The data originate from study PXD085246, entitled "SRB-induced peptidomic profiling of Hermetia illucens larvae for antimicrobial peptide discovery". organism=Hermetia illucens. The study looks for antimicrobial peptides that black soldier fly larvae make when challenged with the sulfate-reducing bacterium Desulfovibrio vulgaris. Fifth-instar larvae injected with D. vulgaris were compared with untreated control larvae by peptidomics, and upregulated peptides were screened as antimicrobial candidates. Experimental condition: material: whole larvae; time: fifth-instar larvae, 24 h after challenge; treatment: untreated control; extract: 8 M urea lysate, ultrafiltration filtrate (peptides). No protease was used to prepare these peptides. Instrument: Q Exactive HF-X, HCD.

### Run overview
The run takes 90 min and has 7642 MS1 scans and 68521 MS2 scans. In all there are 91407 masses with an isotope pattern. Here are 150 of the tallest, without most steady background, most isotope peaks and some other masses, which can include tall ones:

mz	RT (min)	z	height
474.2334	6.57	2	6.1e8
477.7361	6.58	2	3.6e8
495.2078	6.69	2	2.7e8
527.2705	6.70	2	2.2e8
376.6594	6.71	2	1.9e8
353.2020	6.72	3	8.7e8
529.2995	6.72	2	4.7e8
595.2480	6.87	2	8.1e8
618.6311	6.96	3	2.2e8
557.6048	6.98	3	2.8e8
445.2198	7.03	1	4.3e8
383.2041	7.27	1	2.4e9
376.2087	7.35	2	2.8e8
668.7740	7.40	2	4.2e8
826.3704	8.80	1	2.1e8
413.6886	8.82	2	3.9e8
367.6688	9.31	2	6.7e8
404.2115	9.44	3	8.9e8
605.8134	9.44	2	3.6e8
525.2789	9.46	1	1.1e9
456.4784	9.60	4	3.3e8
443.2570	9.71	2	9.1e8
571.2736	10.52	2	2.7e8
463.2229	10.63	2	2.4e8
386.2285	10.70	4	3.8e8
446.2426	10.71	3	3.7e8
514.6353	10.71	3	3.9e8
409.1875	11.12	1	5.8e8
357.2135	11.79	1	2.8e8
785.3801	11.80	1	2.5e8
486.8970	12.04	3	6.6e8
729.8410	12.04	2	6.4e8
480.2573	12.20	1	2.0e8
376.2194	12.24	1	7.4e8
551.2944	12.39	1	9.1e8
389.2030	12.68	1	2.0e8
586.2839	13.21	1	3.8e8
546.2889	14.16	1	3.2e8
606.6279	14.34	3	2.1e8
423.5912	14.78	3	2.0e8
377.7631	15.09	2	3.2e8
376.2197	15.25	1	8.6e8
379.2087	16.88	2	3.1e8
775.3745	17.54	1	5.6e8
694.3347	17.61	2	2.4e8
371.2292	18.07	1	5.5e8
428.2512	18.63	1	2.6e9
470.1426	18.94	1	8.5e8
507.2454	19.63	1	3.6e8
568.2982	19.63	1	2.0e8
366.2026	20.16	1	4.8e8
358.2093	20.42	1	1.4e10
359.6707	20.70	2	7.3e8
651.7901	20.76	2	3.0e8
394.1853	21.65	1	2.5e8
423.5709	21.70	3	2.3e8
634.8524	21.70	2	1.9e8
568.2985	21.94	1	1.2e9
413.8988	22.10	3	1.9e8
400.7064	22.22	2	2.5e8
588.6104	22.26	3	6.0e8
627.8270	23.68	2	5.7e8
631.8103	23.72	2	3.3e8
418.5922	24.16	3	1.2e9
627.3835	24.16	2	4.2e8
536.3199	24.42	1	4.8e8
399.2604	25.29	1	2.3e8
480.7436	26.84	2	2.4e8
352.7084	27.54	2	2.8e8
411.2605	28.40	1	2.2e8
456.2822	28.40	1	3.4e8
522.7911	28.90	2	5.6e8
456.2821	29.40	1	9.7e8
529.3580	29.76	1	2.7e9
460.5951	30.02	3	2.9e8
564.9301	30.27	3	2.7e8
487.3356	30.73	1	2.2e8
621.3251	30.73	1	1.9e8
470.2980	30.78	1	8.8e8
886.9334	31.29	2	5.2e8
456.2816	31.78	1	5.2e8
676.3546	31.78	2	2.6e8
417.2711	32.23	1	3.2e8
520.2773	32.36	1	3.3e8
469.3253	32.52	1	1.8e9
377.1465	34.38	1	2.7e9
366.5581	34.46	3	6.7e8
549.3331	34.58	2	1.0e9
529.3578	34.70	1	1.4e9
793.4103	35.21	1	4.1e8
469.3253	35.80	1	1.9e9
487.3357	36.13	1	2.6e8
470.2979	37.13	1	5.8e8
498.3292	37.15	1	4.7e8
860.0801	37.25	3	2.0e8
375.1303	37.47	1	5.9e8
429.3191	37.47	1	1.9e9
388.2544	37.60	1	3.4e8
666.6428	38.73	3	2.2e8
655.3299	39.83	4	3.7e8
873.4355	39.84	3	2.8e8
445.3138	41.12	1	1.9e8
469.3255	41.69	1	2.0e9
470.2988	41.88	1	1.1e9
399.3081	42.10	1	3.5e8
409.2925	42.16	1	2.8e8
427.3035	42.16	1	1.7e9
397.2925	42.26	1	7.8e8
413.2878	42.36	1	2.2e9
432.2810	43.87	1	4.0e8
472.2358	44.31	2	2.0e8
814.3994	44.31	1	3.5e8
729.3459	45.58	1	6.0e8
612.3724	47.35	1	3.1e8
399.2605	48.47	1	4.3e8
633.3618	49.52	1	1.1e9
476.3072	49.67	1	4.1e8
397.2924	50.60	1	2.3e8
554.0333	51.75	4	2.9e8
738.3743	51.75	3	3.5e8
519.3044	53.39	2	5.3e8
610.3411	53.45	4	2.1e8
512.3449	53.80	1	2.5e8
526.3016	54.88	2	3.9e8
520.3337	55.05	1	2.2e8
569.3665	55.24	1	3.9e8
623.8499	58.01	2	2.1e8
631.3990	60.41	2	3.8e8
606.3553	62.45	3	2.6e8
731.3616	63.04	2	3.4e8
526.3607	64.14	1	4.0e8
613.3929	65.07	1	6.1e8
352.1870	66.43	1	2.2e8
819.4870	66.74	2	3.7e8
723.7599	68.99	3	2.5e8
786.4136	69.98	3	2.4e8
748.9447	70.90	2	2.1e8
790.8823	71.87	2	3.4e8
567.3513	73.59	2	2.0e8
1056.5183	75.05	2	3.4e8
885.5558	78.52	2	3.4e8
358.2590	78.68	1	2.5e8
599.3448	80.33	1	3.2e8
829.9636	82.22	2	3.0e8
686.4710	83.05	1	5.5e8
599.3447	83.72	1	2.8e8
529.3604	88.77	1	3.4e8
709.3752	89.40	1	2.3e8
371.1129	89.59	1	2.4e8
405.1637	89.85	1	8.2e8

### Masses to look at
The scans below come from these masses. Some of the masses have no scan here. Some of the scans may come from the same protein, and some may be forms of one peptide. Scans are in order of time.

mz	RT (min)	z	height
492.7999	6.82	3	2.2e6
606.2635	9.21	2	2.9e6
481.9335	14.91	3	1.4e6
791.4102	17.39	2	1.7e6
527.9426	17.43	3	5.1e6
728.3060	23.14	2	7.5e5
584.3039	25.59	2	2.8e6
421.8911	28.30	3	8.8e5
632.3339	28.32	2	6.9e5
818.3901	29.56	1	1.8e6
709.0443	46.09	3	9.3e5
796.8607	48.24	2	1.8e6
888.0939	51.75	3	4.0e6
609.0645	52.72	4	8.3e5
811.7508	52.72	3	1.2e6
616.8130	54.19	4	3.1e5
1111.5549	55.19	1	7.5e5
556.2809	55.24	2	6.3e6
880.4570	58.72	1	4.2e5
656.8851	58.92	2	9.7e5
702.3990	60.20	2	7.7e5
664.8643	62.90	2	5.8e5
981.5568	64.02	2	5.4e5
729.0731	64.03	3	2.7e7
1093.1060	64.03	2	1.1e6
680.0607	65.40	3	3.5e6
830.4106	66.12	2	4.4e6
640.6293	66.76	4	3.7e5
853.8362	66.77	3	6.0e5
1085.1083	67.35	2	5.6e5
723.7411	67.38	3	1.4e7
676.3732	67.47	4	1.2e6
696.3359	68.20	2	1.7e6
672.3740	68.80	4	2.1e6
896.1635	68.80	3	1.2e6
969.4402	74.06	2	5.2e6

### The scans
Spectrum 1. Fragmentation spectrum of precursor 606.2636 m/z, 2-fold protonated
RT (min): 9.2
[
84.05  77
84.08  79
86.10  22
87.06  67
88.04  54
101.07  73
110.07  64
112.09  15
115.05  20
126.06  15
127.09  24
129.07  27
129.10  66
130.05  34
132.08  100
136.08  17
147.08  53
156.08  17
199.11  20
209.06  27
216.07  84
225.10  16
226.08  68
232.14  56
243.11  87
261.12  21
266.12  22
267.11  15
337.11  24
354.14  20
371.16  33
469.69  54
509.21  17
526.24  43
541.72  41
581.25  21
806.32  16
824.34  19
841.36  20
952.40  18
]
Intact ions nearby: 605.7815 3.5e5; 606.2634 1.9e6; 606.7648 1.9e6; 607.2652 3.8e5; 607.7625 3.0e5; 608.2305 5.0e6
Putative peptide: NQQWEHQNQ
Estimated confidence: firm
Lower-ranked matches: none found
Interpreted peaks: E-H2O immonium = 84.05 | a1+ = 87.06 | Q immonium = 101.07 | H immonium = 110.07 | y1-H2O+ = 129.07 | y1-NH3+ = 130.05 | y1+ = 147.08 | b2-H2O+ = 225.10 | b2-NH3+ = 226.08 | b2+ = 243.11 | y2+ = 261.12 | b3-NH3+ = 354.14 | b3+ = 371.16 | y4-NH3+ = 509.21 | y4+ = 526.24 | internal QWEH = 581.25 | b6-NH3+ = 806.32 | y6-NH3+ = 824.34 | y6+ = 841.36 | y7-NH3+ = 952.40

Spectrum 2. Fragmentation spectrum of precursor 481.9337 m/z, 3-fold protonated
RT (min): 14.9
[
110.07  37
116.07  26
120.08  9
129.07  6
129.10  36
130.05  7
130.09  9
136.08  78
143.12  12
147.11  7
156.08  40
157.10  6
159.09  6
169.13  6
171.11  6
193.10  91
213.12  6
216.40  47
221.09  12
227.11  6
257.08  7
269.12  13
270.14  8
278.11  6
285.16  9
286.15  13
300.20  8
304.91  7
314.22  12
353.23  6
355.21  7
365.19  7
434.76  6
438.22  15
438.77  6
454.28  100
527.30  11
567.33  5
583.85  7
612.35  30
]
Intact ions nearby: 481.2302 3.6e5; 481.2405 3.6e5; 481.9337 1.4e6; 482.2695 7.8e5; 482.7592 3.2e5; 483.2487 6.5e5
Putative peptide: GYGLNAAWKKKAH
Estimated confidence: firm
Lower-ranked matches: none found
Interpreted peaks: H immonium = 110.07 | Y immonium = 136.08 | internal GL-CO = 143.12 | y1+ = 156.08 | W immonium = 159.09 | internal GL = 171.11 | a2+ = 193.10 | b2+ = 221.09 | y2+ = 227.11 | b3+ = 278.11 | internal GLN = 285.16 | y3+ = 355.21 | y7++ = 434.76 | y9++ = 527.30 | y10++ = 583.85 | y11++ = 612.35

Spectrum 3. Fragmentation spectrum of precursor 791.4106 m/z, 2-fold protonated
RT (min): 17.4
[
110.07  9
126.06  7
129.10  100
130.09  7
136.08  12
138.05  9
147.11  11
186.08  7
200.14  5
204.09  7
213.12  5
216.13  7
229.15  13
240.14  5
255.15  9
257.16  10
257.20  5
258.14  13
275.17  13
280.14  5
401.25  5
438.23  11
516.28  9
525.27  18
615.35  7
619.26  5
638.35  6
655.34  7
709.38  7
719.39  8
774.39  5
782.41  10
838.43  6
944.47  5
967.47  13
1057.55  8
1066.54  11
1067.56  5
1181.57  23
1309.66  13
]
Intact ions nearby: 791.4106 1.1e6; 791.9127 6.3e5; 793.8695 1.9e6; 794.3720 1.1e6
Putative peptide: GSKKDVEEALSYQK
Estimated confidence: firm
Lower-ranked matches: none found
Interpreted peaks: y1-H2O+ = 129.10 | y1-NH3+ = 130.09 | Y immonium = 136.08 | y1+ = 147.11 | internal SK = 216.13 | b3-H2O+ = 255.15 | y2-H2O+ = 257.16 | internal KK = 257.20 | y2-NH3+ = 258.14 | y2+ = 275.17 | b4+ = 401.25 | y3+ = 438.23 | b5+ = 516.28 | y4+ = 525.27 | b6+ = 615.35 | y5+ = 638.35 | y11++ = 655.34 | y6+ = 709.38 | y12++ = 719.39 | prec-H2O++ = 782.41 | y7+ = 838.43 | b9+ = 944.47 | y8+ = 967.47 | b10+ = 1057.55 | y9+ = 1066.54 | y10+ = 1181.57 | y11+ = 1309.66

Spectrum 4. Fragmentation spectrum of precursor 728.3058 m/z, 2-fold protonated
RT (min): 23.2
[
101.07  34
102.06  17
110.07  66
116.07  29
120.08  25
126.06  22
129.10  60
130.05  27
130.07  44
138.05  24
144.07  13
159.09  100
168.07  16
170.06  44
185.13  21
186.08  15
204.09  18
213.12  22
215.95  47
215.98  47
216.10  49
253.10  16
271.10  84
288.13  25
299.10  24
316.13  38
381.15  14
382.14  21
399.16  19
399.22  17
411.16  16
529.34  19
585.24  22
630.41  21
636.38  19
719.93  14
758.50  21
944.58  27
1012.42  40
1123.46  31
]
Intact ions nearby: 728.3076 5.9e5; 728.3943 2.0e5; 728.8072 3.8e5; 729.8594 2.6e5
Putative peptide: WEQGNQQWQHD
Estimated confidence: firm
Lower-ranked matches: none found
Interpreted peaks: Q immonium = 101.07 | E immonium = 102.06 | H immonium = 110.07 | W immonium = 159.09 | y2-H2O+ = 253.10 | y2+ = 271.10 | a2+ = 288.13 | b2+ = 316.13 | y3-H2O+ = 381.15 | y3-NH3+ = 382.14 | y3+ = 399.16 | y4+ = 585.24 | y8+ = 1012.42 | y9-NH3+ = 1123.46

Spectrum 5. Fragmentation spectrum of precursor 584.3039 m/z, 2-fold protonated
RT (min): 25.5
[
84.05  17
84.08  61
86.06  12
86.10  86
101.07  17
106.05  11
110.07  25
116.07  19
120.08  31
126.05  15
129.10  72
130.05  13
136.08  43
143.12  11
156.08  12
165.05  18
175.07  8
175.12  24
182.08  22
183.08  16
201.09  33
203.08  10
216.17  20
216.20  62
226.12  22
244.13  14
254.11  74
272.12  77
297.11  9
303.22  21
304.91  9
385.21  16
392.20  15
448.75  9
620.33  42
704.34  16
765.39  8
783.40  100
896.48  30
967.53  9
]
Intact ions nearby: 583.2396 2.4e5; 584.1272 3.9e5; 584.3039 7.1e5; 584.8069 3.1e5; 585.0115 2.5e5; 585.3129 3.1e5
Putative peptide: (ac)-ASAIYTSEKR
Estimated confidence: firm
Lower-ranked matches: none found
Interpreted peaks: E-H2O immonium = 84.05 | K-NH3 immonium = 84.08 | a1+ = 86.06 | L/I immonium = 86.10 | Y immonium = 136.08 | y1+ = 175.12 | b2-H2O+ = 183.08 | b2+ = 201.09 | a3+ = 244.13 | b3-H2O+ = 254.11 | b3+ = 272.12 | y2+ = 303.22 | b4+ = 385.21 | y6++ = 392.20 | y7++ = 448.75 | y5+ = 620.33 | y6-H2O+ = 765.39 | y6+ = 783.40 | y7+ = 896.48 | y8+ = 967.53

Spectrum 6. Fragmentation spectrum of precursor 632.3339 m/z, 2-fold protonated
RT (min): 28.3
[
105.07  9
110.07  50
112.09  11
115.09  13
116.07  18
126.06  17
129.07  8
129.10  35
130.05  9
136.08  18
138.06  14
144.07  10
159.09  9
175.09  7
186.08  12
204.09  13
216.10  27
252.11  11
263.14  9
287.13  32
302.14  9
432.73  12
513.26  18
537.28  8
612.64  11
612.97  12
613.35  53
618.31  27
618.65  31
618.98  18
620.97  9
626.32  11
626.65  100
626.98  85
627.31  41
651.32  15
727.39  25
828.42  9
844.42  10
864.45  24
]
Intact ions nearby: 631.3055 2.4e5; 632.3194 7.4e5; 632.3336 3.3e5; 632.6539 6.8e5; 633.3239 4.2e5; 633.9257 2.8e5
Putative peptide: SQALHNPPRPF
Estimated confidence: firm
Lower-ranked matches: none found
Interpreted peaks: H immonium = 110.07 | R-NH3 immonium = 112.09 | b2+ = 216.10 | y2+ = 263.14 | b3+ = 287.13 | y7++ = 432.73 | b5+ = 537.28 | y5+ = 613.35 | b6+ = 651.32 | y6+ = 727.39 | y7+ = 864.45

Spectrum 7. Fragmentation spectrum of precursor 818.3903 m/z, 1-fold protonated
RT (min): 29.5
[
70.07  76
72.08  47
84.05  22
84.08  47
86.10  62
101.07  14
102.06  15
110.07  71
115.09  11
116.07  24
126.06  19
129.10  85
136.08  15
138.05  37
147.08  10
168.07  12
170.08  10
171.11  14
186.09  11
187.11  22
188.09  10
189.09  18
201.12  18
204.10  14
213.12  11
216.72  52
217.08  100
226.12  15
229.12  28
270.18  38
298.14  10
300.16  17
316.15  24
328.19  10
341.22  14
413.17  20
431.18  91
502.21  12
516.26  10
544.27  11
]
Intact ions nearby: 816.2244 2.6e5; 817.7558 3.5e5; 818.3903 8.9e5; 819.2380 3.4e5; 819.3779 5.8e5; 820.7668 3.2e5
Putative peptide: SEVDIANA
Estimated confidence: good
Lower-ranked matches: none found
Interpreted peaks: V immonium = 72.08 | E-H2O immonium = 84.05 | L/I immonium = 86.10 | E immonium = 102.06 | y2-H2O+ = 186.09 | a2+ = 189.09 | y2+ = 204.10 | b2+ = 217.08 | internal DIA = 300.16 | b3+ = 316.15 | internal VDI = 328.19 | b4-H2O+ = 413.17 | b4+ = 431.18 | b5+ = 544.27

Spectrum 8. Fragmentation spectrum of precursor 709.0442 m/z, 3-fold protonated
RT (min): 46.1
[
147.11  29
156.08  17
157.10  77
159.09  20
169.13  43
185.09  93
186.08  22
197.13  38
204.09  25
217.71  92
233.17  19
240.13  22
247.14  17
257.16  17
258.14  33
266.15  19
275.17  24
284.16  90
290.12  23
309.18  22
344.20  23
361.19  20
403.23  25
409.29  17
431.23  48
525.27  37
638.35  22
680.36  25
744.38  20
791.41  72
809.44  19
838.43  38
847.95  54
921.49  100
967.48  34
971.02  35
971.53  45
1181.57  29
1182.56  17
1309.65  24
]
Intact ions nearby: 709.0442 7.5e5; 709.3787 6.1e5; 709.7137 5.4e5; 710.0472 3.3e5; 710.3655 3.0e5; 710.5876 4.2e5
Against scan 3, the neutral mass is about 543.30 Da heavier. Shared peaks include that scan's y1+, y2+, y4+, y5+, y7+, y8+, y10+ and y11+.
Putative peptide: SPVFLGSKKDVEEALSYQK
Estimated confidence: firm
Lower-ranked matches: none found
Interpreted peaks: y1+ = 147.11 | a2+ = 157.10 | internal PV-CO = 169.13 | b2+ = 185.09 | internal PV = 197.13 | internal VF = 247.14 | y2-H2O+ = 257.16 | y2-NH3+ = 258.14 | b3-H2O+ = 266.15 | y2+ = 275.17 | b3+ = 284.16 | internal PVF = 344.20 | a4+ = 403.23 | b4+ = 431.23 | y4+ = 525.27 | y5+ = 638.35 | b14++ = 744.38 | y14++ = 791.41 | y7+ = 838.43 | y15++ = 847.95 | y16++ = 921.49 | y8+ = 967.48 | y17++ = 971.02 | y10+ = 1181.57 | y11+ = 1309.65

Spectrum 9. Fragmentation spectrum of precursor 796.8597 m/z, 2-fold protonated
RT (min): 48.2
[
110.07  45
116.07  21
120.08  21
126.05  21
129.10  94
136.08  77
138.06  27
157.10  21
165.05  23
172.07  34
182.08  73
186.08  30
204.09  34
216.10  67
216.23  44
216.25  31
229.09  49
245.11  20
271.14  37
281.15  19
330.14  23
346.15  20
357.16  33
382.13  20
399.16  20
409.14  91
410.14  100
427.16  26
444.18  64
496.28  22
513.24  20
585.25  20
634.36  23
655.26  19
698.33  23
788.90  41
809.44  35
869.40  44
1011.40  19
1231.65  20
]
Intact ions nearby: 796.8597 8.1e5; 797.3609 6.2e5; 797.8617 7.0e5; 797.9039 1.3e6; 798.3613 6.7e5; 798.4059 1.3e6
Putative peptide: TNNNPMQNNLNGVY
Estimated confidence: good
Lower-ranked matches: none found
Interpreted peaks: Y immonium = 136.08 | y1+ = 182.08 | b2+ = 216.10 | internal NGV = 271.14 | y2+ = 281.15 | b3+ = 330.14 | internal PMQ = 357.16 | b4-NH3+ = 427.16 | b4+ = 444.18 | internal PMQNN = 585.25 | b6-NH3+ = 655.26 | internal PMQNNL = 698.33 | b9-NH3+ = 1011.40

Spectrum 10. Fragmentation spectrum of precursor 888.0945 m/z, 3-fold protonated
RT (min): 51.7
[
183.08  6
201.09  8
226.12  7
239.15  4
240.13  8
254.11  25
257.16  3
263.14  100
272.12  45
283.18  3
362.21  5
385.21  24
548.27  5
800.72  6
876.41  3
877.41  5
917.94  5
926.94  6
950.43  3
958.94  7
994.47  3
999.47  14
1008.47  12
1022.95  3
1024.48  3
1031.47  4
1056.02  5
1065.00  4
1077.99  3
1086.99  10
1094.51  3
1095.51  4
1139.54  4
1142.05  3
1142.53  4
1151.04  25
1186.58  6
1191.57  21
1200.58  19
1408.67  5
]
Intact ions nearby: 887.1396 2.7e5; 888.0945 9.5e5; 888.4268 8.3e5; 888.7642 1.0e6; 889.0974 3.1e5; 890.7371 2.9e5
Compared with scan 5, this peptide measures about 1494.67 Da heavier. Recurring here: that scan's b2+, b3+ and b4+. Shifted by that mass, divided by the ion's charge: scan 5's y6++ to 1139.54 (y20++ here).
Putative peptide: (ac)-ASAIYTSEKRGSDEYGEGTQKVPF
Estimated confidence: good
Lower-ranked matches: none found
Interpreted peaks: b2-H2O+ = 183.08 | b2+ = 201.09 | b3-H2O+ = 254.11 | internal QK = 257.16 | y2+ = 263.14 | b3+ = 272.12 | y3+ = 362.21 | b4+ = 385.21 | b5+ = 548.27 | b19++ = 1022.95 | b20-H2O++ = 1077.99 | b20++ = 1086.99 | y20++ = 1139.54 | b21-NH3++ = 1142.53 | b21++ = 1151.04 | b22-H2O++ = 1191.57 | b22++ = 1200.58 | b13+ = 1408.67

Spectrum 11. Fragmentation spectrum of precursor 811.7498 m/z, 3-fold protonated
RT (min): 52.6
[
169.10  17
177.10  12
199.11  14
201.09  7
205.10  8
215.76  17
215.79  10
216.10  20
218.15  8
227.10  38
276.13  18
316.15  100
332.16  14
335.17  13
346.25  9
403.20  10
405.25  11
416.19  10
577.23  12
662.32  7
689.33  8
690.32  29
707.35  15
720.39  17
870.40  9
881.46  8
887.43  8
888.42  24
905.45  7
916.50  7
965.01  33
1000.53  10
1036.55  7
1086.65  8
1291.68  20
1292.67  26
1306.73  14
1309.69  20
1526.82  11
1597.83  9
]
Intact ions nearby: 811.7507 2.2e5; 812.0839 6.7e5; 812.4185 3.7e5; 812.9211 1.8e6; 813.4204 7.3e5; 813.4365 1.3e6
Putative peptide: SAGFAAPAYAGYGYGLNAAWKKKA
Estimated confidence: good
Lower-ranked matches: none found
Interpreted peaks: b3+ = 216.10 | y2+ = 218.15 | internal AGF = 276.13 | internal PAY = 332.16 | y3+ = 346.25 | internal APAY = 403.20 | b5-H2O+ = 416.19 | y18++ = 965.01 | y19++ = 1000.53 | y10+ = 1086.65 | y12+ = 1306.73 | y14+ = 1526.82 | y15+ = 1597.83

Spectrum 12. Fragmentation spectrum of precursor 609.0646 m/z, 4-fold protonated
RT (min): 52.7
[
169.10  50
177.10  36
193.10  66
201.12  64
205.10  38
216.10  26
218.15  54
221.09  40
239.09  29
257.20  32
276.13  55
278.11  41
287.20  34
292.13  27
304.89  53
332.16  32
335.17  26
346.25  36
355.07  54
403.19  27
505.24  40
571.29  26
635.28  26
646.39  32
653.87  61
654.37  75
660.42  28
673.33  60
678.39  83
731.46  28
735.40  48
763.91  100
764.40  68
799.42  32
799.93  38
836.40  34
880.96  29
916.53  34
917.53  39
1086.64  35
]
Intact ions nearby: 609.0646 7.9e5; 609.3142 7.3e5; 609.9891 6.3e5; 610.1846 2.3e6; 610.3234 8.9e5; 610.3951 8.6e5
Same neutral mass as scan 11, at another charge and at about the same time. Shared peaks include scan 11's b3+, y2+, y3+ and y10+.
Putative peptide: SAGFAAPAYAGYGYGLNAAWKKKA
Estimated confidence: firm
Lower-ranked matches: none found
Interpreted peaks: internal AP = 169.10 | internal GF-CO = 177.10 | internal GY-CO = 193.10 | y2-NH3+ = 201.12 | internal GF = 205.10 | b3+ = 216.10 | y2+ = 218.15 | internal GY = 221.09 | internal KK = 257.20 | internal AGF = 276.13 | internal GYG = 278.11 | internal YAG = 292.13 | internal PAY = 332.16 | y3+ = 346.25 | internal APAY = 403.19 | b6+ = 505.24 | y12++ = 653.87 | y12++ isotope = 654.37 | y5+ = 660.42 | b8+ = 673.33 | y6+ = 731.46 | y13++ = 735.40 | y14++ = 763.91 | y15++ = 799.42 | y15++ isotope = 799.93 | b9+ = 836.40 | y16++ = 880.96 | y8+ = 916.53 | y8+ isotope = 917.53 | y10+ = 1086.64

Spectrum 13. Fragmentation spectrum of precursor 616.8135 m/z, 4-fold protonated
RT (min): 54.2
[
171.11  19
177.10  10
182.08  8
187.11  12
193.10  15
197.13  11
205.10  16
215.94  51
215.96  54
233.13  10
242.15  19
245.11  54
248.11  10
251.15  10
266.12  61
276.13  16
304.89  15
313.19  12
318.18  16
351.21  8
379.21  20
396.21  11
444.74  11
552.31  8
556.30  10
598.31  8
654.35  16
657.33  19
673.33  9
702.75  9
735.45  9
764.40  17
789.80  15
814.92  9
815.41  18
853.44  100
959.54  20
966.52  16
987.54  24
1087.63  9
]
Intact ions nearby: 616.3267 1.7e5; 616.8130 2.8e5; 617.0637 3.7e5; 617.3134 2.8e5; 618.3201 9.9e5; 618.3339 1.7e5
Putative peptide: SAGFAAPAYTGYGYGIDAWKKKAA
Estimated confidence: tentative
Lower-ranked matches: none found
Interpreted peaks: y12++ = 654.35 | b8+ = 673.33 | y14++ = 764.40 | y15++ = 814.92 | y10+ = 1087.63

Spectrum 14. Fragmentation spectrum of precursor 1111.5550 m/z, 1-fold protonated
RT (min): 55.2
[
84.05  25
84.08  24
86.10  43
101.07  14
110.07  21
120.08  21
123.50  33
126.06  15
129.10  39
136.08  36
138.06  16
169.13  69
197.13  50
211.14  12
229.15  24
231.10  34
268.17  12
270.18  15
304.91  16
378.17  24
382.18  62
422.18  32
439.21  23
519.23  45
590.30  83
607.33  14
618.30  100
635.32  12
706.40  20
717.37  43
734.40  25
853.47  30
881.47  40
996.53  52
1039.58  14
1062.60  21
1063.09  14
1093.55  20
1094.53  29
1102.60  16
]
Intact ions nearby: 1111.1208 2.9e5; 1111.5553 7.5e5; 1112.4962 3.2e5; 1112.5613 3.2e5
Putative peptide: (pyro)-QNRGPVVFPD
Estimated confidence: firm
Lower-ranked matches: none found
Interpreted peaks: a1+ = 84.05 | Q immonium = 101.07 | F immonium = 120.08 | internal PV-CO = 169.13 | internal PV = 197.13 | y2+ = 231.10 | y3+ = 378.17 | b3+ = 382.18 | b4+ = 439.21 | b5-NH3+ = 519.23 | a6+ = 607.33 | b6-NH3+ = 618.30 | b6+ = 635.32 | a7+ = 706.40 | b7-NH3+ = 717.37 | b7+ = 734.40 | a8+ = 853.47 | b8+ = 881.47 | prec-H2O+ = 1093.55 | prec-NH3+ = 1094.53

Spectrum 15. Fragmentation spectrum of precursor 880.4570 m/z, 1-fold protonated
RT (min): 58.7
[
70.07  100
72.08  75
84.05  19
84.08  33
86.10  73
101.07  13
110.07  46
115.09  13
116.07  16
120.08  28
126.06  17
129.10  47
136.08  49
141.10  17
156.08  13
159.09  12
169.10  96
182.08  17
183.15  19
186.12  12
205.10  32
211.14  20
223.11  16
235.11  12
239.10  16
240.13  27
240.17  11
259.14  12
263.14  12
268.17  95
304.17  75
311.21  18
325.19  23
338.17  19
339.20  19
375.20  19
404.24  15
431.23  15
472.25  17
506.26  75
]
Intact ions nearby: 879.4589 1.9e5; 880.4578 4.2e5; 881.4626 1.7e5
Putative peptide: GFVAPAVGY
Estimated confidence: firm
Lower-ranked matches: none found
Interpreted peaks: P immonium = 70.07 | V immonium = 72.08 | F immonium = 120.08 | Y immonium = 136.08 | internal AP-CO = 141.10 | internal AP = 169.10 | y1+ = 182.08 | b2+ = 205.10 | y2+ = 239.10 | internal APA = 240.13 | internal VAP = 268.17 | b3+ = 304.17 | internal PAVG = 325.19 | y3+ = 338.17 | internal VAPA = 339.20 | b4+ = 375.20 | b5+ = 472.25 | y5+ = 506.26

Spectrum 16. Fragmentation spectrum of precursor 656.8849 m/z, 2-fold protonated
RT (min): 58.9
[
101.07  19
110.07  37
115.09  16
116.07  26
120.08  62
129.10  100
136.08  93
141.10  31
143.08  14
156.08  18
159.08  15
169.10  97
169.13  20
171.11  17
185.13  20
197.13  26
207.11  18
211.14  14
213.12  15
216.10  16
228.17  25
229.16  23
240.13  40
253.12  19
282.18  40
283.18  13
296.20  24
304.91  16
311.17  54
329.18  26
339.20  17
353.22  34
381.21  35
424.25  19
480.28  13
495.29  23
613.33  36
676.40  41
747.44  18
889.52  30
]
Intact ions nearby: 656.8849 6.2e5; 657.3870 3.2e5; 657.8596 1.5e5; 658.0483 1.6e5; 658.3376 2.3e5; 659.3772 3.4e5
Putative peptide: AAPAIAAAPVVKSF
Estimated confidence: firm
Lower-ranked matches: none found
Interpreted peaks: a2+ = 115.09 | F immonium = 120.08 | b2+ = 143.08 | b3+ = 240.13 | y2+ = 253.12 | internal PAI = 282.18 | a4+ = 283.18 | internal PVV = 296.20 | b4+ = 311.17 | internal AAPV = 339.20 | internal APAI = 353.22 | y3+ = 381.21 | b5+ = 424.25 | y4+ = 480.28 | b6+ = 495.29 | y6+ = 676.40 | y7+ = 747.44 | y9+ = 889.52

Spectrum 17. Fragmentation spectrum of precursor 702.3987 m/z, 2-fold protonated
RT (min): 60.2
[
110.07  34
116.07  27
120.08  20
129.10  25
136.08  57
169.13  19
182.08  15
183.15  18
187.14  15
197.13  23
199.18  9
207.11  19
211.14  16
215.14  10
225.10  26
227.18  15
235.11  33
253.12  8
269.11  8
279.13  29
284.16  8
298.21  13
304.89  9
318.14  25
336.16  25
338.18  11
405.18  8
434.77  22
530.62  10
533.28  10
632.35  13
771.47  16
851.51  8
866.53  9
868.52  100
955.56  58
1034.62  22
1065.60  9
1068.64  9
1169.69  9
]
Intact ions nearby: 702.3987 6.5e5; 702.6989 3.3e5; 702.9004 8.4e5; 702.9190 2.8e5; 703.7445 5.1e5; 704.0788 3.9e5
Putative peptide: YATLSPPSRSVLL
Estimated confidence: good
Lower-ranked matches: none found
Interpreted peaks: Y immonium = 136.08 | internal TL-CO = 187.14 | internal TL-H2O = 197.13 | a2+ = 207.11 | internal TL = 215.14 | y2-H2O+ = 227.18 | b2+ = 235.11 | b3-H2O+ = 318.14 | b3+ = 336.16 | y8++ = 434.77 | y7+ = 771.47 | y8+ = 868.52 | y9+ = 955.56 | y10+ = 1068.64 | y11+ = 1169.69

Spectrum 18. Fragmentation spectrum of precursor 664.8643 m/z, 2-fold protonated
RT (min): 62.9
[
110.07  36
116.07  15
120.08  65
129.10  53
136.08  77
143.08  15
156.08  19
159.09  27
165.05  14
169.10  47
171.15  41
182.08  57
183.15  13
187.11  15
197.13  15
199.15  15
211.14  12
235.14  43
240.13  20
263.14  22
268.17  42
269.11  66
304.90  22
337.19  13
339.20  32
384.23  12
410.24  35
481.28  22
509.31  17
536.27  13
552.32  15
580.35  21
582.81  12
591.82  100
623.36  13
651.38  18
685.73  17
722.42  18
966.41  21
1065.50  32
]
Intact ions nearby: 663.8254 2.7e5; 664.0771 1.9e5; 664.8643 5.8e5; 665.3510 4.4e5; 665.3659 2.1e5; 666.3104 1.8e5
Putative peptide: AAAPAVAAVAPAVSY
Estimated confidence: fair
Lower-ranked matches: APAVAAVAPVAYSAA [speculative]
Interpreted peaks (first sequence): Y immonium = 136.08 | b2+ = 143.08 | y1+ = 182.08 | internal AAP = 240.13 | internal PAV = 268.17 | y2+ = 269.11 | internal APAV = 339.20 | internal PAVAA = 410.24 | b6+ = 481.28 | internal PAVAAV = 509.31 | y5+ = 536.27 | b7+ = 552.32 | b8+ = 623.36 | b9+ = 722.42

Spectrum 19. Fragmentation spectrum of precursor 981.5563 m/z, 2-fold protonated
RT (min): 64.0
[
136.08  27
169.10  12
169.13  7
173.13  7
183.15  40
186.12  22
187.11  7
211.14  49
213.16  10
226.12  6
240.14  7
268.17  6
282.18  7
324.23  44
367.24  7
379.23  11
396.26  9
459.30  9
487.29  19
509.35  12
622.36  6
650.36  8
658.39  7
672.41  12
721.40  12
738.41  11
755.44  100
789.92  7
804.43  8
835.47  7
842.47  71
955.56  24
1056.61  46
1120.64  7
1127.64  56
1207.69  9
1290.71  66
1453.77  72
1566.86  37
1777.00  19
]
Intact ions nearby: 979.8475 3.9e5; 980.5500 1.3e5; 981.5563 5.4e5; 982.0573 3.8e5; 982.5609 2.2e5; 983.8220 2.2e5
Putative peptide: GKPILYYATLSPPSRSVL
Estimated confidence: firm
Lower-ranked matches: none found
Interpreted peaks: Y immonium = 136.08 | b2-NH3+ = 169.10 | internal PI-CO = 183.15 | b2+ = 186.12 | internal SV = 187.11 | internal PI = 211.14 | y2-H2O+ = 213.16 | internal PIL = 324.23 | b4-NH3+ = 379.23 | b4+ = 396.26 | internal PILY = 487.29 | b5+ = 509.35 | y6+ = 658.39 | b6+ = 672.41 | internal PILYYA = 721.40 | y7-NH3+ = 738.41 | y7+ = 755.44 | b7+ = 835.47 | y8+ = 842.47 | y9+ = 955.56 | y10+ = 1056.61 | b10+ = 1120.64 | y11+ = 1127.64 | y12+ = 1290.71 | y13+ = 1453.77 | y14+ = 1566.86 | y16+ = 1777.00

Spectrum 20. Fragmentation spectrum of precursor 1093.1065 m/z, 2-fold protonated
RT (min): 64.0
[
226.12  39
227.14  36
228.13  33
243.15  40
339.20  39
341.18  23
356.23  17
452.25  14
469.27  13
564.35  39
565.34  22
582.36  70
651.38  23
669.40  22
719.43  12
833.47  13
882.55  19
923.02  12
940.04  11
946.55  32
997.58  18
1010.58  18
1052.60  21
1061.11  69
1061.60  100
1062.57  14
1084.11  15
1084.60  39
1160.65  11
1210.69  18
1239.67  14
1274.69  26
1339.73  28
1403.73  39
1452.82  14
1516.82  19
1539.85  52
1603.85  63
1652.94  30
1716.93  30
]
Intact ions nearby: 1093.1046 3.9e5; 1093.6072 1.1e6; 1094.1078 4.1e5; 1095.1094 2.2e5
Putative peptide: (ac)-ALNKLSIENVDLNGKRVLM(ox)
Estimated confidence: firm
Lower-ranked matches: none found
Interpreted peaks: b2+ = 227.14 | internal LN = 228.13 | internal NK = 243.15 | b3+ = 341.18 | internal LNK = 356.23 | b4-NH3+ = 452.25 | b5-H2O+ = 564.35 | b5-NH3+ = 565.34 | b5+ = 582.36 | b6-H2O+ = 651.38 | b6+ = 669.40 | y6+ = 719.43 | y7+ = 833.47 | y8-CH4SO+ = 882.55 | y16++ = 923.02 | y8+ = 946.55 | y9-CH4SO+ = 997.58 | b18++ = 1010.58 | prec-CH4SO++ = 1061.11 | prec-CH4SO++ isotope = 1061.60 | prec-H2O++ = 1084.11 | prec-NH3++ = 1084.60 | y10+ = 1160.65 | y11-CH4SO+ = 1210.69 | b11+ = 1239.67 | y11+ = 1274.69 | y12-CH4SO+ = 1339.73 | y12+ = 1403.73 | y13-CH4SO+ = 1452.82 | y13+ = 1516.82 | y14-CH4SO+ = 1539.85 | y14+ = 1603.85 | y15-CH4SO+ = 1652.94 | y15+ = 1716.93

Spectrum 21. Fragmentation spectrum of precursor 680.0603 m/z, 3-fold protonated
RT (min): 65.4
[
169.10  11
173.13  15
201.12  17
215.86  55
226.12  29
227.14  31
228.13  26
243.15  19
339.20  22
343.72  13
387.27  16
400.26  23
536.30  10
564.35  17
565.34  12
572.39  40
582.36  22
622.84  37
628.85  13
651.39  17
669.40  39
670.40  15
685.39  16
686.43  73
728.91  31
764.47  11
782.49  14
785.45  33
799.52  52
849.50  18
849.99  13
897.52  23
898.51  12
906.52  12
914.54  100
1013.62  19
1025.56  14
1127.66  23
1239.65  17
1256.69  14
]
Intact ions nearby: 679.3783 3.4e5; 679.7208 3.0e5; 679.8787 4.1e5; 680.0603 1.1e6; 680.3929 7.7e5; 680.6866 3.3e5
Relative to scan 20, the neutral mass is about 147.04 Da lighter. Shared peaks include that scan's b2+, b5+, b6+ and b11+. Moved by the same mass: scan 20's y6+ to 572.39 (y5+ here), y7+ to 686.43 (y6+ here), y8+ to 799.52 (y7+ here), y10+ to 1013.62 (y9+ here), y11+ to 1127.66 (y10+ here).
Putative peptide: (ac)-ALNKLSIENVDLNGKRVL
Estimated confidence: firm
Lower-ranked matches: none found
Interpreted peaks: internal LS-CO = 173.13 | internal LS = 201.12 | b2+ = 227.14 | internal LN = 228.13 | internal NK = 243.15 | y6++ = 343.72 | y3+ = 387.27 | y7++ = 400.26 | b5-H2O+ = 564.35 | b5-NH3+ = 565.34 | y5+ = 572.39 | b5+ = 582.36 | y11++ = 628.85 | b6-H2O+ = 651.39 | b6+ = 669.40 | y12++ = 685.39 | y6+ = 686.43 | y13++ = 728.91 | b7-H2O+ = 764.47 | b7+ = 782.49 | y14++ = 785.45 | y7+ = 799.52 | y15++ = 849.50 | y8-NH3+ = 897.52 | y16++ = 906.52 | y8+ = 914.54 | y9+ = 1013.62 | b9+ = 1025.56 | y10+ = 1127.66 | b11+ = 1239.65 | y11+ = 1256.69

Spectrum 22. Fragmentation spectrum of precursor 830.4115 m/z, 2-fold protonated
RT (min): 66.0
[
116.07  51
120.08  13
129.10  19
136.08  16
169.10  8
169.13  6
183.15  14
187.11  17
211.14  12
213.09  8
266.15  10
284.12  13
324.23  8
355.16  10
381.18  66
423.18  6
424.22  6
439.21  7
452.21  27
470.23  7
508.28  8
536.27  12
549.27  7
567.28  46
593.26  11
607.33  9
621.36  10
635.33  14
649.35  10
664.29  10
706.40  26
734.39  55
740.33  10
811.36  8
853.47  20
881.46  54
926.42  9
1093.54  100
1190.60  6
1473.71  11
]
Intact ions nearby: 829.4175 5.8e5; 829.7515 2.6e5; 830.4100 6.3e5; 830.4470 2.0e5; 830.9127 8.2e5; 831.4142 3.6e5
Compared with scan 14, the neutral mass is about 548.26 Da heavier. Recurring here: scan 14's b6+, b7+ and b8+. Moved by the same mass: that scan's y3+ to 926.42 (y9+ here).
Putative peptide: (pyro)-QNRGPVVFPDPPADAP
Estimated confidence: good
Lower-ranked matches: none found
Interpreted peaks: y1+ = 116.07 | F immonium = 120.08 | y2-H2O+ = 169.10 | y2+ = 187.11 | internal PD = 213.09 | internal PPA = 266.15 | y3-H2O+ = 284.12 | y4-H2O+ = 355.16 | internal DPPA = 381.18 | y5-H2O+ = 452.21 | y5+ = 470.23 | y6-H2O+ = 549.27 | y6+ = 567.28 | internal PDPPAD = 593.26 | a6+ = 607.33 | b6+ = 635.33 | y7-H2O+ = 664.29 | a7+ = 706.40 | b7+ = 734.39 | a8+ = 853.47 | b8+ = 881.46 | y9+ = 926.42 | b10+ = 1093.54 | b11+ = 1190.60 | b14+ = 1473.71

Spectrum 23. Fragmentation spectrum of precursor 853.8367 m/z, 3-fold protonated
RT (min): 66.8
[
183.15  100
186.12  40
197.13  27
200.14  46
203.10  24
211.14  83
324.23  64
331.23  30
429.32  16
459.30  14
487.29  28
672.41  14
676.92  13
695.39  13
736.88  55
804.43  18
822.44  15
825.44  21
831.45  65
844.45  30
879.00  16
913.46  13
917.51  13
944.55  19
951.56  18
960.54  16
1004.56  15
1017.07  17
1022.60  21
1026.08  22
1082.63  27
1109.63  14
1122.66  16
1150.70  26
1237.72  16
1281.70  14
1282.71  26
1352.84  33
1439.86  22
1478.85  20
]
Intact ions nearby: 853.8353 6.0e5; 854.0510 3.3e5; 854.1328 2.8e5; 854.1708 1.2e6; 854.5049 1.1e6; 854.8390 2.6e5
Compared with scan 19, the neutral mass is about 597.39 Da heavier. Recurring here: that scan's b2+ and b6+. Moved by the same mass: that scan's y7+ to 1352.84 (y13+ here), y8+ to 1439.86 (y14+ here).
Putative peptide: GKPILYYATLSPPSRSVLLTAKAI
Estimated confidence: good
Lower-ranked matches: none found
Interpreted peaks: b2+ = 186.12 | internal PIL = 324.23 | y3+ = 331.23 | internal PILY = 487.29 | b6+ = 672.41 | y13++ = 676.92 | y18++ = 944.55 | y19++ = 1026.08 | y20++ = 1082.63 | y13+ = 1352.84 | y14+ = 1439.86

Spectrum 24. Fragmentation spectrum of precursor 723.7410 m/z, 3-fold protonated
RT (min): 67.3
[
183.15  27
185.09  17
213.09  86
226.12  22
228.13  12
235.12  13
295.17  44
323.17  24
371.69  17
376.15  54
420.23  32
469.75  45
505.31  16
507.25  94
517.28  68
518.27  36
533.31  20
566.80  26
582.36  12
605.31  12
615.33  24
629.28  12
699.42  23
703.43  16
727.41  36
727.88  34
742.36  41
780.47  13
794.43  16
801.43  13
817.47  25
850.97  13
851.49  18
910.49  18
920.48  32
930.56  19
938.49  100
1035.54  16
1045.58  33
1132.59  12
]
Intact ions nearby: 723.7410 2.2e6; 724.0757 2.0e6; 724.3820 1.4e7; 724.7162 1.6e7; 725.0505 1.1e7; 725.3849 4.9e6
Against scan 20, this peptide measures about 16.00 Da lighter. The peaks in common include that scan's b5+. Moved by the same mass: that scan's y6+ to 703.43, y7+ to 817.47, y8+ to 930.56.
Putative peptide: (ac)-ALNKLSIENVDLNGKRVLM
Estimated confidence: good
Lower-ranked matches: none found
Interpreted peaks: b3-H2O+ = 323.17 | b5+ = 582.36 | y6+ = 703.43 | y14++ = 794.43 | y7+ = 817.47 | y15++ = 850.97 | y8+ = 930.56 | y9+ = 1045.58
Likely interfering peptide: HPEGAHLPVPPPPQPIPDYI/3 at m/z 724.38, with b2+ = 235.12 | y2+ = 295.17 | y4+ = 507.25 | b6+ = 629.28 | b7+ = 742.36 | b9+ = 938.49 | b10+ = 1035.54 | b11+ = 1132.59

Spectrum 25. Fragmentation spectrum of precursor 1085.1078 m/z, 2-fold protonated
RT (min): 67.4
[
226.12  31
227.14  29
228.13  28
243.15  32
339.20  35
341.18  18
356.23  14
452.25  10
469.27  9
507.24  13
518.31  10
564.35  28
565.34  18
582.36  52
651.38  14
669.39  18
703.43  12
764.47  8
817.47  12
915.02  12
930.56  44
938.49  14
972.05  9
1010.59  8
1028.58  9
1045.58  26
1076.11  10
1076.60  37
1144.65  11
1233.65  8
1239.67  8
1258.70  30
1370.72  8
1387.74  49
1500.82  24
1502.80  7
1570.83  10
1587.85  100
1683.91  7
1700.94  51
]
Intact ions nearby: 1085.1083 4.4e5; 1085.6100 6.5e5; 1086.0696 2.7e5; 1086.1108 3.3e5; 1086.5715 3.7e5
The same neutral mass as scan 24, at another charge and at about the same time. The peaks in common include that scan's b5+, y6+, y7+, y8+ and y9+.
Putative peptide: (ac)-ALNKLSIENVDLNGKRVLM
Estimated confidence: firm
Lower-ranked matches: none found
Interpreted peaks: b2+ = 227.14 | internal LN = 228.13 | internal NK = 243.15 | b3+ = 341.18 | internal LNK = 356.23 | b4-NH3+ = 452.25 | y4+ = 518.31 | b5-H2O+ = 564.35 | b5-NH3+ = 565.34 | b5+ = 582.36 | b6-H2O+ = 651.38 | b6+ = 669.39 | y6+ = 703.43 | b7-H2O+ = 764.47 | y7+ = 817.47 | y16++ = 915.02 | y8+ = 930.56 | y17++ = 972.05 | b18++ = 1010.59 | y18++ = 1028.58 | y9+ = 1045.58 | prec-H2O++ = 1076.11 | prec-NH3++ = 1076.60 | y10+ = 1144.65 | b11+ = 1239.67 | y11+ = 1258.70 | y12-NH3+ = 1370.72 | y12+ = 1387.74 | y13+ = 1500.82 | y14-NH3+ = 1570.83 | y14+ = 1587.85 | y15-NH3+ = 1683.91 | y15+ = 1700.94

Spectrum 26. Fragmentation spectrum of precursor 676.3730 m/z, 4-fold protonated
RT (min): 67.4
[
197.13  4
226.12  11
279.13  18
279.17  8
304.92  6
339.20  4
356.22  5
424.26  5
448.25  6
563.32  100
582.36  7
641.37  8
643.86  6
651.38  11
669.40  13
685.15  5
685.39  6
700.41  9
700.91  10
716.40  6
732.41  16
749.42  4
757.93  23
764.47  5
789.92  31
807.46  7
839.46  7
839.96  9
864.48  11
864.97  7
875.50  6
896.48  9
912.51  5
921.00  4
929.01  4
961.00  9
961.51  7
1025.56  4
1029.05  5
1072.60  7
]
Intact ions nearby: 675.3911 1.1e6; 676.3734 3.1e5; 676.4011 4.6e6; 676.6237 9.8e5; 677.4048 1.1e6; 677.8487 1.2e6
Against scan 21, this peptide measures about 664.30 Da heavier. Recurring here: that scan's b5+, b6+ and b9+. Moved by the same mass, divided by the ion's charge: scan 21's y7++ to 732.41 (y12++ here), y11++ to 961.00 (y16++ here).
Putative peptide: (ac)-ALNKLSIENVDLNGKRVLM(ox)RVDF
Estimated confidence: good
Lower-ranked matches: none found
Interpreted peaks: b5+ = 582.36 | b6-H2O+ = 651.38 | b6+ = 669.40 | y12-CH4SO++ = 700.41 | y12-CH4SO++ isotope = 700.91 | y12++ = 732.41 | y13-CH4SO++ = 757.93 | b7-H2O+ = 764.47 | y13++ = 789.92 | y14-CH4SO++ = 807.46 | y14++ = 839.46 | y14++ isotope = 839.96 | y15-CH4SO++ = 864.48 | y15++ = 896.48 | y16++ = 961.00 | b9+ = 1025.56

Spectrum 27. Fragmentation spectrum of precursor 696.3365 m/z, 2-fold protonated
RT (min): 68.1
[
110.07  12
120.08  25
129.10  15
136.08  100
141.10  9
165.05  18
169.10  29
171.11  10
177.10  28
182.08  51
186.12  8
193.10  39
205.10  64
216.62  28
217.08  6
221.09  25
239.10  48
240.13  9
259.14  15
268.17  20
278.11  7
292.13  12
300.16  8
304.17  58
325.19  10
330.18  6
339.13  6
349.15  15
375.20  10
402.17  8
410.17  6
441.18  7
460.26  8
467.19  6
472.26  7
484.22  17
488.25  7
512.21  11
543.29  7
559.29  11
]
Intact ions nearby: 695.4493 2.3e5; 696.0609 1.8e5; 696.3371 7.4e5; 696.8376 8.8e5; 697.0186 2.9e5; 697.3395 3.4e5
Against scan 15, this peptide measures about 511.21 Da heavier. The peaks in common include that scan's b2+, b3+, b4+, b5+, y1+ and y2+.
Putative peptide: GFVAPAVGYAGYGY
Estimated confidence: firm
Lower-ranked matches: none found
Interpreted peaks: F immonium = 120.08 | Y immonium = 136.08 | internal AP-CO = 141.10 | internal AP = 169.10 | internal VA = 171.11 | a2+ = 177.10 | y1+ = 182.08 | b2+ = 205.10 | y2-H2O+ = 221.09 | y2+ = 239.10 | internal APA = 240.13 | internal VAP = 268.17 | internal GYG = 278.11 | internal GYA = 292.13 | b3+ = 304.17 | internal PAVG = 325.19 | internal GYAG = 349.15 | b4+ = 375.20 | y3+ = 402.17 | y4-H2O+ = 441.18 | b5+ = 472.26 | internal PAVGY = 488.25 | b6+ = 543.29 | internal PAVGYA = 559.29

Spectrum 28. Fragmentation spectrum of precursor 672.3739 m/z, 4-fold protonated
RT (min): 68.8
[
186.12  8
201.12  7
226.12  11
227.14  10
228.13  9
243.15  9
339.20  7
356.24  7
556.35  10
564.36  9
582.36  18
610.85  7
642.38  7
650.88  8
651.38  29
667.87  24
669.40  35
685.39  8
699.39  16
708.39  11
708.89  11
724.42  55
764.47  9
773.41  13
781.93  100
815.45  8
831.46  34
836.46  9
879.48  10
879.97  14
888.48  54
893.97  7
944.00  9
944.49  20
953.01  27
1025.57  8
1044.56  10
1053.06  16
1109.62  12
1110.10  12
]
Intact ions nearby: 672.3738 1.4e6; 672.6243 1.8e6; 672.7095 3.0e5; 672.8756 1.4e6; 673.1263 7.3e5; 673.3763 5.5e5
Relative to scan 26, the neutral mass is about 16.00 Da lighter. Recurring here: scan 26's b5+, b6+ and b9+. Moved by the same mass, divided by the ion's charge: scan 26's y12++ to 724.42, y13++ to 781.93, y14++ to 831.46, y15++ to 888.48, y16++ to 953.01.
Putative peptide: (ac)-ALNKLSIENVDLNGKRVLMRVDF
Estimated confidence: firm
Lower-ranked matches: none found
Interpreted peaks: internal GK = 186.12 | internal LS = 201.12 | b2+ = 227.14 | internal LN = 228.13 | internal NK = 243.15 | b5-H2O+ = 564.36 | b5+ = 582.36 | y10++ = 610.85 | b6-H2O+ = 651.38 | y11++ = 667.87 | b6+ = 669.40 | y12++ = 724.42 | b7-H2O+ = 764.47 | y13-NH3++ = 773.41 | y13++ = 781.93 | y14++ = 831.46 | y7+ = 879.48 | y15-NH3++ = 879.97 | y15++ = 888.48 | y16-H2O++ = 944.00 | y16-NH3++ = 944.49 | y16++ = 953.01 | b9+ = 1025.57 | y18-NH3++ = 1044.56 | y18++ = 1053.06 | y19++ = 1109.62

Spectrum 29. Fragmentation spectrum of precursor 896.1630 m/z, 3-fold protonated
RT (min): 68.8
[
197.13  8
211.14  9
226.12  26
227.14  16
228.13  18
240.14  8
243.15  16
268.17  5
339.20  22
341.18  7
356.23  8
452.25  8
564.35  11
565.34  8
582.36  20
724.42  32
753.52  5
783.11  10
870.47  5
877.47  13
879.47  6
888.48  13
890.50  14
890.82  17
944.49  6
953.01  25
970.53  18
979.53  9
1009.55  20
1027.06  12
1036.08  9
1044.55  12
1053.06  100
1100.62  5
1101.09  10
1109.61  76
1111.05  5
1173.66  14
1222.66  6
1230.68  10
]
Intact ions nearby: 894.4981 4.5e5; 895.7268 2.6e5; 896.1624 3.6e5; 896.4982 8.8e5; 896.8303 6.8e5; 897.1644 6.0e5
Same neutral mass as scan 28, in a different charge state and at about the same time. Shared peaks include that scan's b2+, b5+, y7+, y12++, y15++, y16++, y18++ and y19++.
Putative peptide: (ac)-ALNKLSIENVDLNGKRVLMRVDF
Estimated confidence: good
Lower-ranked matches: none found
Interpreted peaks: b2+ = 227.14 | internal LN = 228.13 | internal NK = 243.15 | b3+ = 341.18 | internal LNK = 356.23 | b5-H2O+ = 564.35 | b5-NH3+ = 565.34 | b5+ = 582.36 | y12++ = 724.42 | y7+ = 879.47 | y15++ = 888.48 | prec-NH3+++ = 890.50 | y16-NH3++ = 944.49 | y16++ = 953.01 | y17++ = 1009.55 | y18-NH3++ = 1044.55 | y18++ = 1053.06 | y19-NH3++ = 1101.09 | y19++ = 1109.61 | y20++ = 1173.66 | y21++ = 1230.68

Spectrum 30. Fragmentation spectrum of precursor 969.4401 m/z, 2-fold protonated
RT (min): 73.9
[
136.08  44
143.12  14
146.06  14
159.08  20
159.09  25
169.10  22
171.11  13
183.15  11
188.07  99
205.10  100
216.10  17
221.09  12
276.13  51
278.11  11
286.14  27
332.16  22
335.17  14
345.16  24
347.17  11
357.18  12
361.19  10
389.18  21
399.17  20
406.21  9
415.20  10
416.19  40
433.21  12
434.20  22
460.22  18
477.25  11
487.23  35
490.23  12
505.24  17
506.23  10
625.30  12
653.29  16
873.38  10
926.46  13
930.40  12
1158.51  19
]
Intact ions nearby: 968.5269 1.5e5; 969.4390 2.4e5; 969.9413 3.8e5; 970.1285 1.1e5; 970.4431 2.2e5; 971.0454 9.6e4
Putative peptide: SAGFAAPAYTGYGYGIDAW
Estimated confidence: good
Lower-ranked matches: none found
Interpreted peaks: Y immonium = 136.08 | internal GI-CO = 143.12 | b2+ = 159.08 | W immonium = 159.09 | internal AP = 169.10 | internal GI = 171.11 | y1+ = 205.10 | b3+ = 216.10 | internal GY = 221.09 | y2+ = 276.13 | internal GYG = 278.11 | internal GID = 286.14 | internal PAY = 332.16 | b4-H2O+ = 345.16 | internal AGFA = 347.17 | internal GIDA = 357.18 | a5+ = 406.21 | b5-H2O+ = 416.19 | internal PAYT = 433.21 | b5+ = 434.20 | a6+ = 477.25 | b6-H2O+ = 487.23 | internal PAYTG = 490.23 | b6+ = 505.24 | internal PAYTGY = 653.29

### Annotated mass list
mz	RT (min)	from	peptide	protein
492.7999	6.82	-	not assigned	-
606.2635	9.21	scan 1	NQQWEHQNQ	Uncharacterized protein (A0A7R8YVH6)
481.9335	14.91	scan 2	GYGLNAAWKKKAH	a variant or close relative of Cuticle protein 16.5 (A0A7R8YQV4)
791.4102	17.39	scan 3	GSKKDVEEALSYQK	Fructose-1,6-bisphosphatase isozyme 2 (A0A7R8USX8)
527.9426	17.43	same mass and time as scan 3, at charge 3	GSKKDVEEALSYQK	Fructose-1,6-bisphosphatase isozyme 2 (A0A7R8USX8)
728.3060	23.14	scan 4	WEQGNQQWQHD	Uncharacterized protein (A0A7R8YVH6)
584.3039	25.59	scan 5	(ac)-ASAIYTSEKR	Asparagine--tRNA ligase, cytoplasmic (A0A7R8V4J4)
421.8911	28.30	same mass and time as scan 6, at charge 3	SQALHNPPRPF	Phosphoglycerate kinase (A0A7R8UWD7)
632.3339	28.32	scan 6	SQALHNPPRPF	Phosphoglycerate kinase (A0A7R8UWD7)
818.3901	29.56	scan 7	SEVDIANA	-
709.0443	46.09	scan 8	SPVFLGSKKDVEEALSYQK	Fructose-1,6-bisphosphatase isozyme 2 (A0A7R8USX8)
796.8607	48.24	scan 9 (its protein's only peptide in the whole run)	TNNNPMQNNLNGVY	Lipid storage droplets surface-binding protein 1 (A0A7R8UB58) (rests on one peptide)
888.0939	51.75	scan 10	(ac)-ASAIYTSEKRGSDEYGEGTQKVPF	Asparagine--tRNA ligase, cytoplasmic (A0A7R8V4J4)
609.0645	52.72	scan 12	SAGFAAPAYAGYGYGLNAAWKKKA	a variant or close relative of Cuticle protein 16.5 (A0A7R8YQV4)
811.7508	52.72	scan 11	SAGFAAPAYAGYGYGLNAAWKKKA	a variant or close relative of Cuticle protein 16.5 (A0A7R8YQV4)
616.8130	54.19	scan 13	SAGFAAPAYTGYGYGIDAWKKKAA (uncertain)	Cuticle protein 16.5 (A0A7R8YQV4), if the peptide is right
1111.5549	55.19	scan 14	(pyro)-QNRGPVVFPD	Uncharacterized protein (A0A7R8YX17)
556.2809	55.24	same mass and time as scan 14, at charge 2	(pyro)-QNRGPVVFPD	Uncharacterized protein (A0A7R8YX17)
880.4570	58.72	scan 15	GFVAPAVGY	Cuticle protein 16.5 (A0A7R8YQV4)
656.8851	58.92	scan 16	AAPAIAAAPVVKSF	Cuticle protein 16.5 (A0A7R8YQV4)
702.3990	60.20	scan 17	YATLSPPSRSVLL	Glutathione S-transferase 1 (A0A7R8UBJ6)
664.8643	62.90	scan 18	AAAPAVAAVAPAVSY (uncertain)	Cuticle protein 16.5 (A0A7R8YQV4), if the peptide is right
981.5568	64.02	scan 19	GKPILYYATLSPPSRSVL	Glutathione S-transferase 1 (A0A7R8UBJ6)
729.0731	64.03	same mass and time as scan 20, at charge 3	(ac)-ALNKLSIENVDLNGKRVLM(ox)	Phosphoglycerate kinase (A0A7R8UWD7)
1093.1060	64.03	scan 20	(ac)-ALNKLSIENVDLNGKRVLM(ox)	Phosphoglycerate kinase (A0A7R8UWD7)
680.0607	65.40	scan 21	(ac)-ALNKLSIENVDLNGKRVL	Phosphoglycerate kinase (A0A7R8UWD7)
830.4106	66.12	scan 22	(pyro)-QNRGPVVFPDPPADAP	Uncharacterized protein (A0A7R8YX17)
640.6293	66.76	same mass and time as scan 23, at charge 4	GKPILYYATLSPPSRSVLLTAKAI	Glutathione S-transferase 1 (A0A7R8UBJ6)
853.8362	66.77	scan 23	GKPILYYATLSPPSRSVLLTAKAI	Glutathione S-transferase 1 (A0A7R8UBJ6)
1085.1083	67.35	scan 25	(ac)-ALNKLSIENVDLNGKRVLM	Phosphoglycerate kinase (A0A7R8UWD7)
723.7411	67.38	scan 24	(ac)-ALNKLSIENVDLNGKRVLM	Phosphoglycerate kinase (A0A7R8UWD7)
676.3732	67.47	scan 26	(ac)-ALNKLSIENVDLNGKRVLM(ox)RVDF	Phosphoglycerate kinase (A0A7R8UWD7)
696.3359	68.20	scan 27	GFVAPAVGYAGYGY	Cuticle protein 16.5 (A0A7R8YQV4)
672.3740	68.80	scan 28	(ac)-ALNKLSIENVDLNGKRVLMRVDF	Phosphoglycerate kinase (A0A7R8UWD7)
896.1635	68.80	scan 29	(ac)-ALNKLSIENVDLNGKRVLMRVDF	Phosphoglycerate kinase (A0A7R8UWD7)
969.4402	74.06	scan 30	SAGFAAPAYTGYGYGIDAW	Cuticle protein 16.5 (A0A7R8YQV4)

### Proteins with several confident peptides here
- Scans 1 and 4: 2 peptides of Uncharacterized protein (HERILL_LOCUS9123, A0A7R8YVH6). These scans cover residues 271-279 and 343-353 of its 509 residues.
- Scans 2, 11, 12, 15, 16, 27 and 30: 6 peptides of Cuticle protein 16.5 (HERILL_LOCUS3986, A0A7R8YQV4) or of its close relatives. Scans 13 and 18 may belong here too.
- Scans 3 and 8: 2 peptides of Fructose-1,6-bisphosphatase isozyme 2 (HERILL_LOCUS9235, A0A7R8USX8). These scans cover residues 322-340 of its 340 residues.
- Scans 5 and 10: 2 peptides of Asparagine--tRNA ligase, cytoplasmic (HERILL_LOCUS14343, A0A7R8V4J4). These scans cover residues 2-25 of its 549 residues.
- Scans 6, 20, 21, 24, 25, 26, 28 and 29: 4 peptides of Phosphoglycerate kinase (HERILL_LOCUS10531, A0A7R8UWD7). These scans cover residues 2-24 and 196-206 of its 415 residues.
- Scans 14 and 22: 2 peptides of Uncharacterized protein (HERILL_LOCUS8200, A0A7R8YX17). These scans cover residues 53-68 of its 111 residues.
- Scans 17, 19 and 23: 3 peptides of Glutathione S-transferase 1 (HERILL_LOCUS862, A0A7R8UBJ6). These scans cover residues 2-25 of its 223 residues.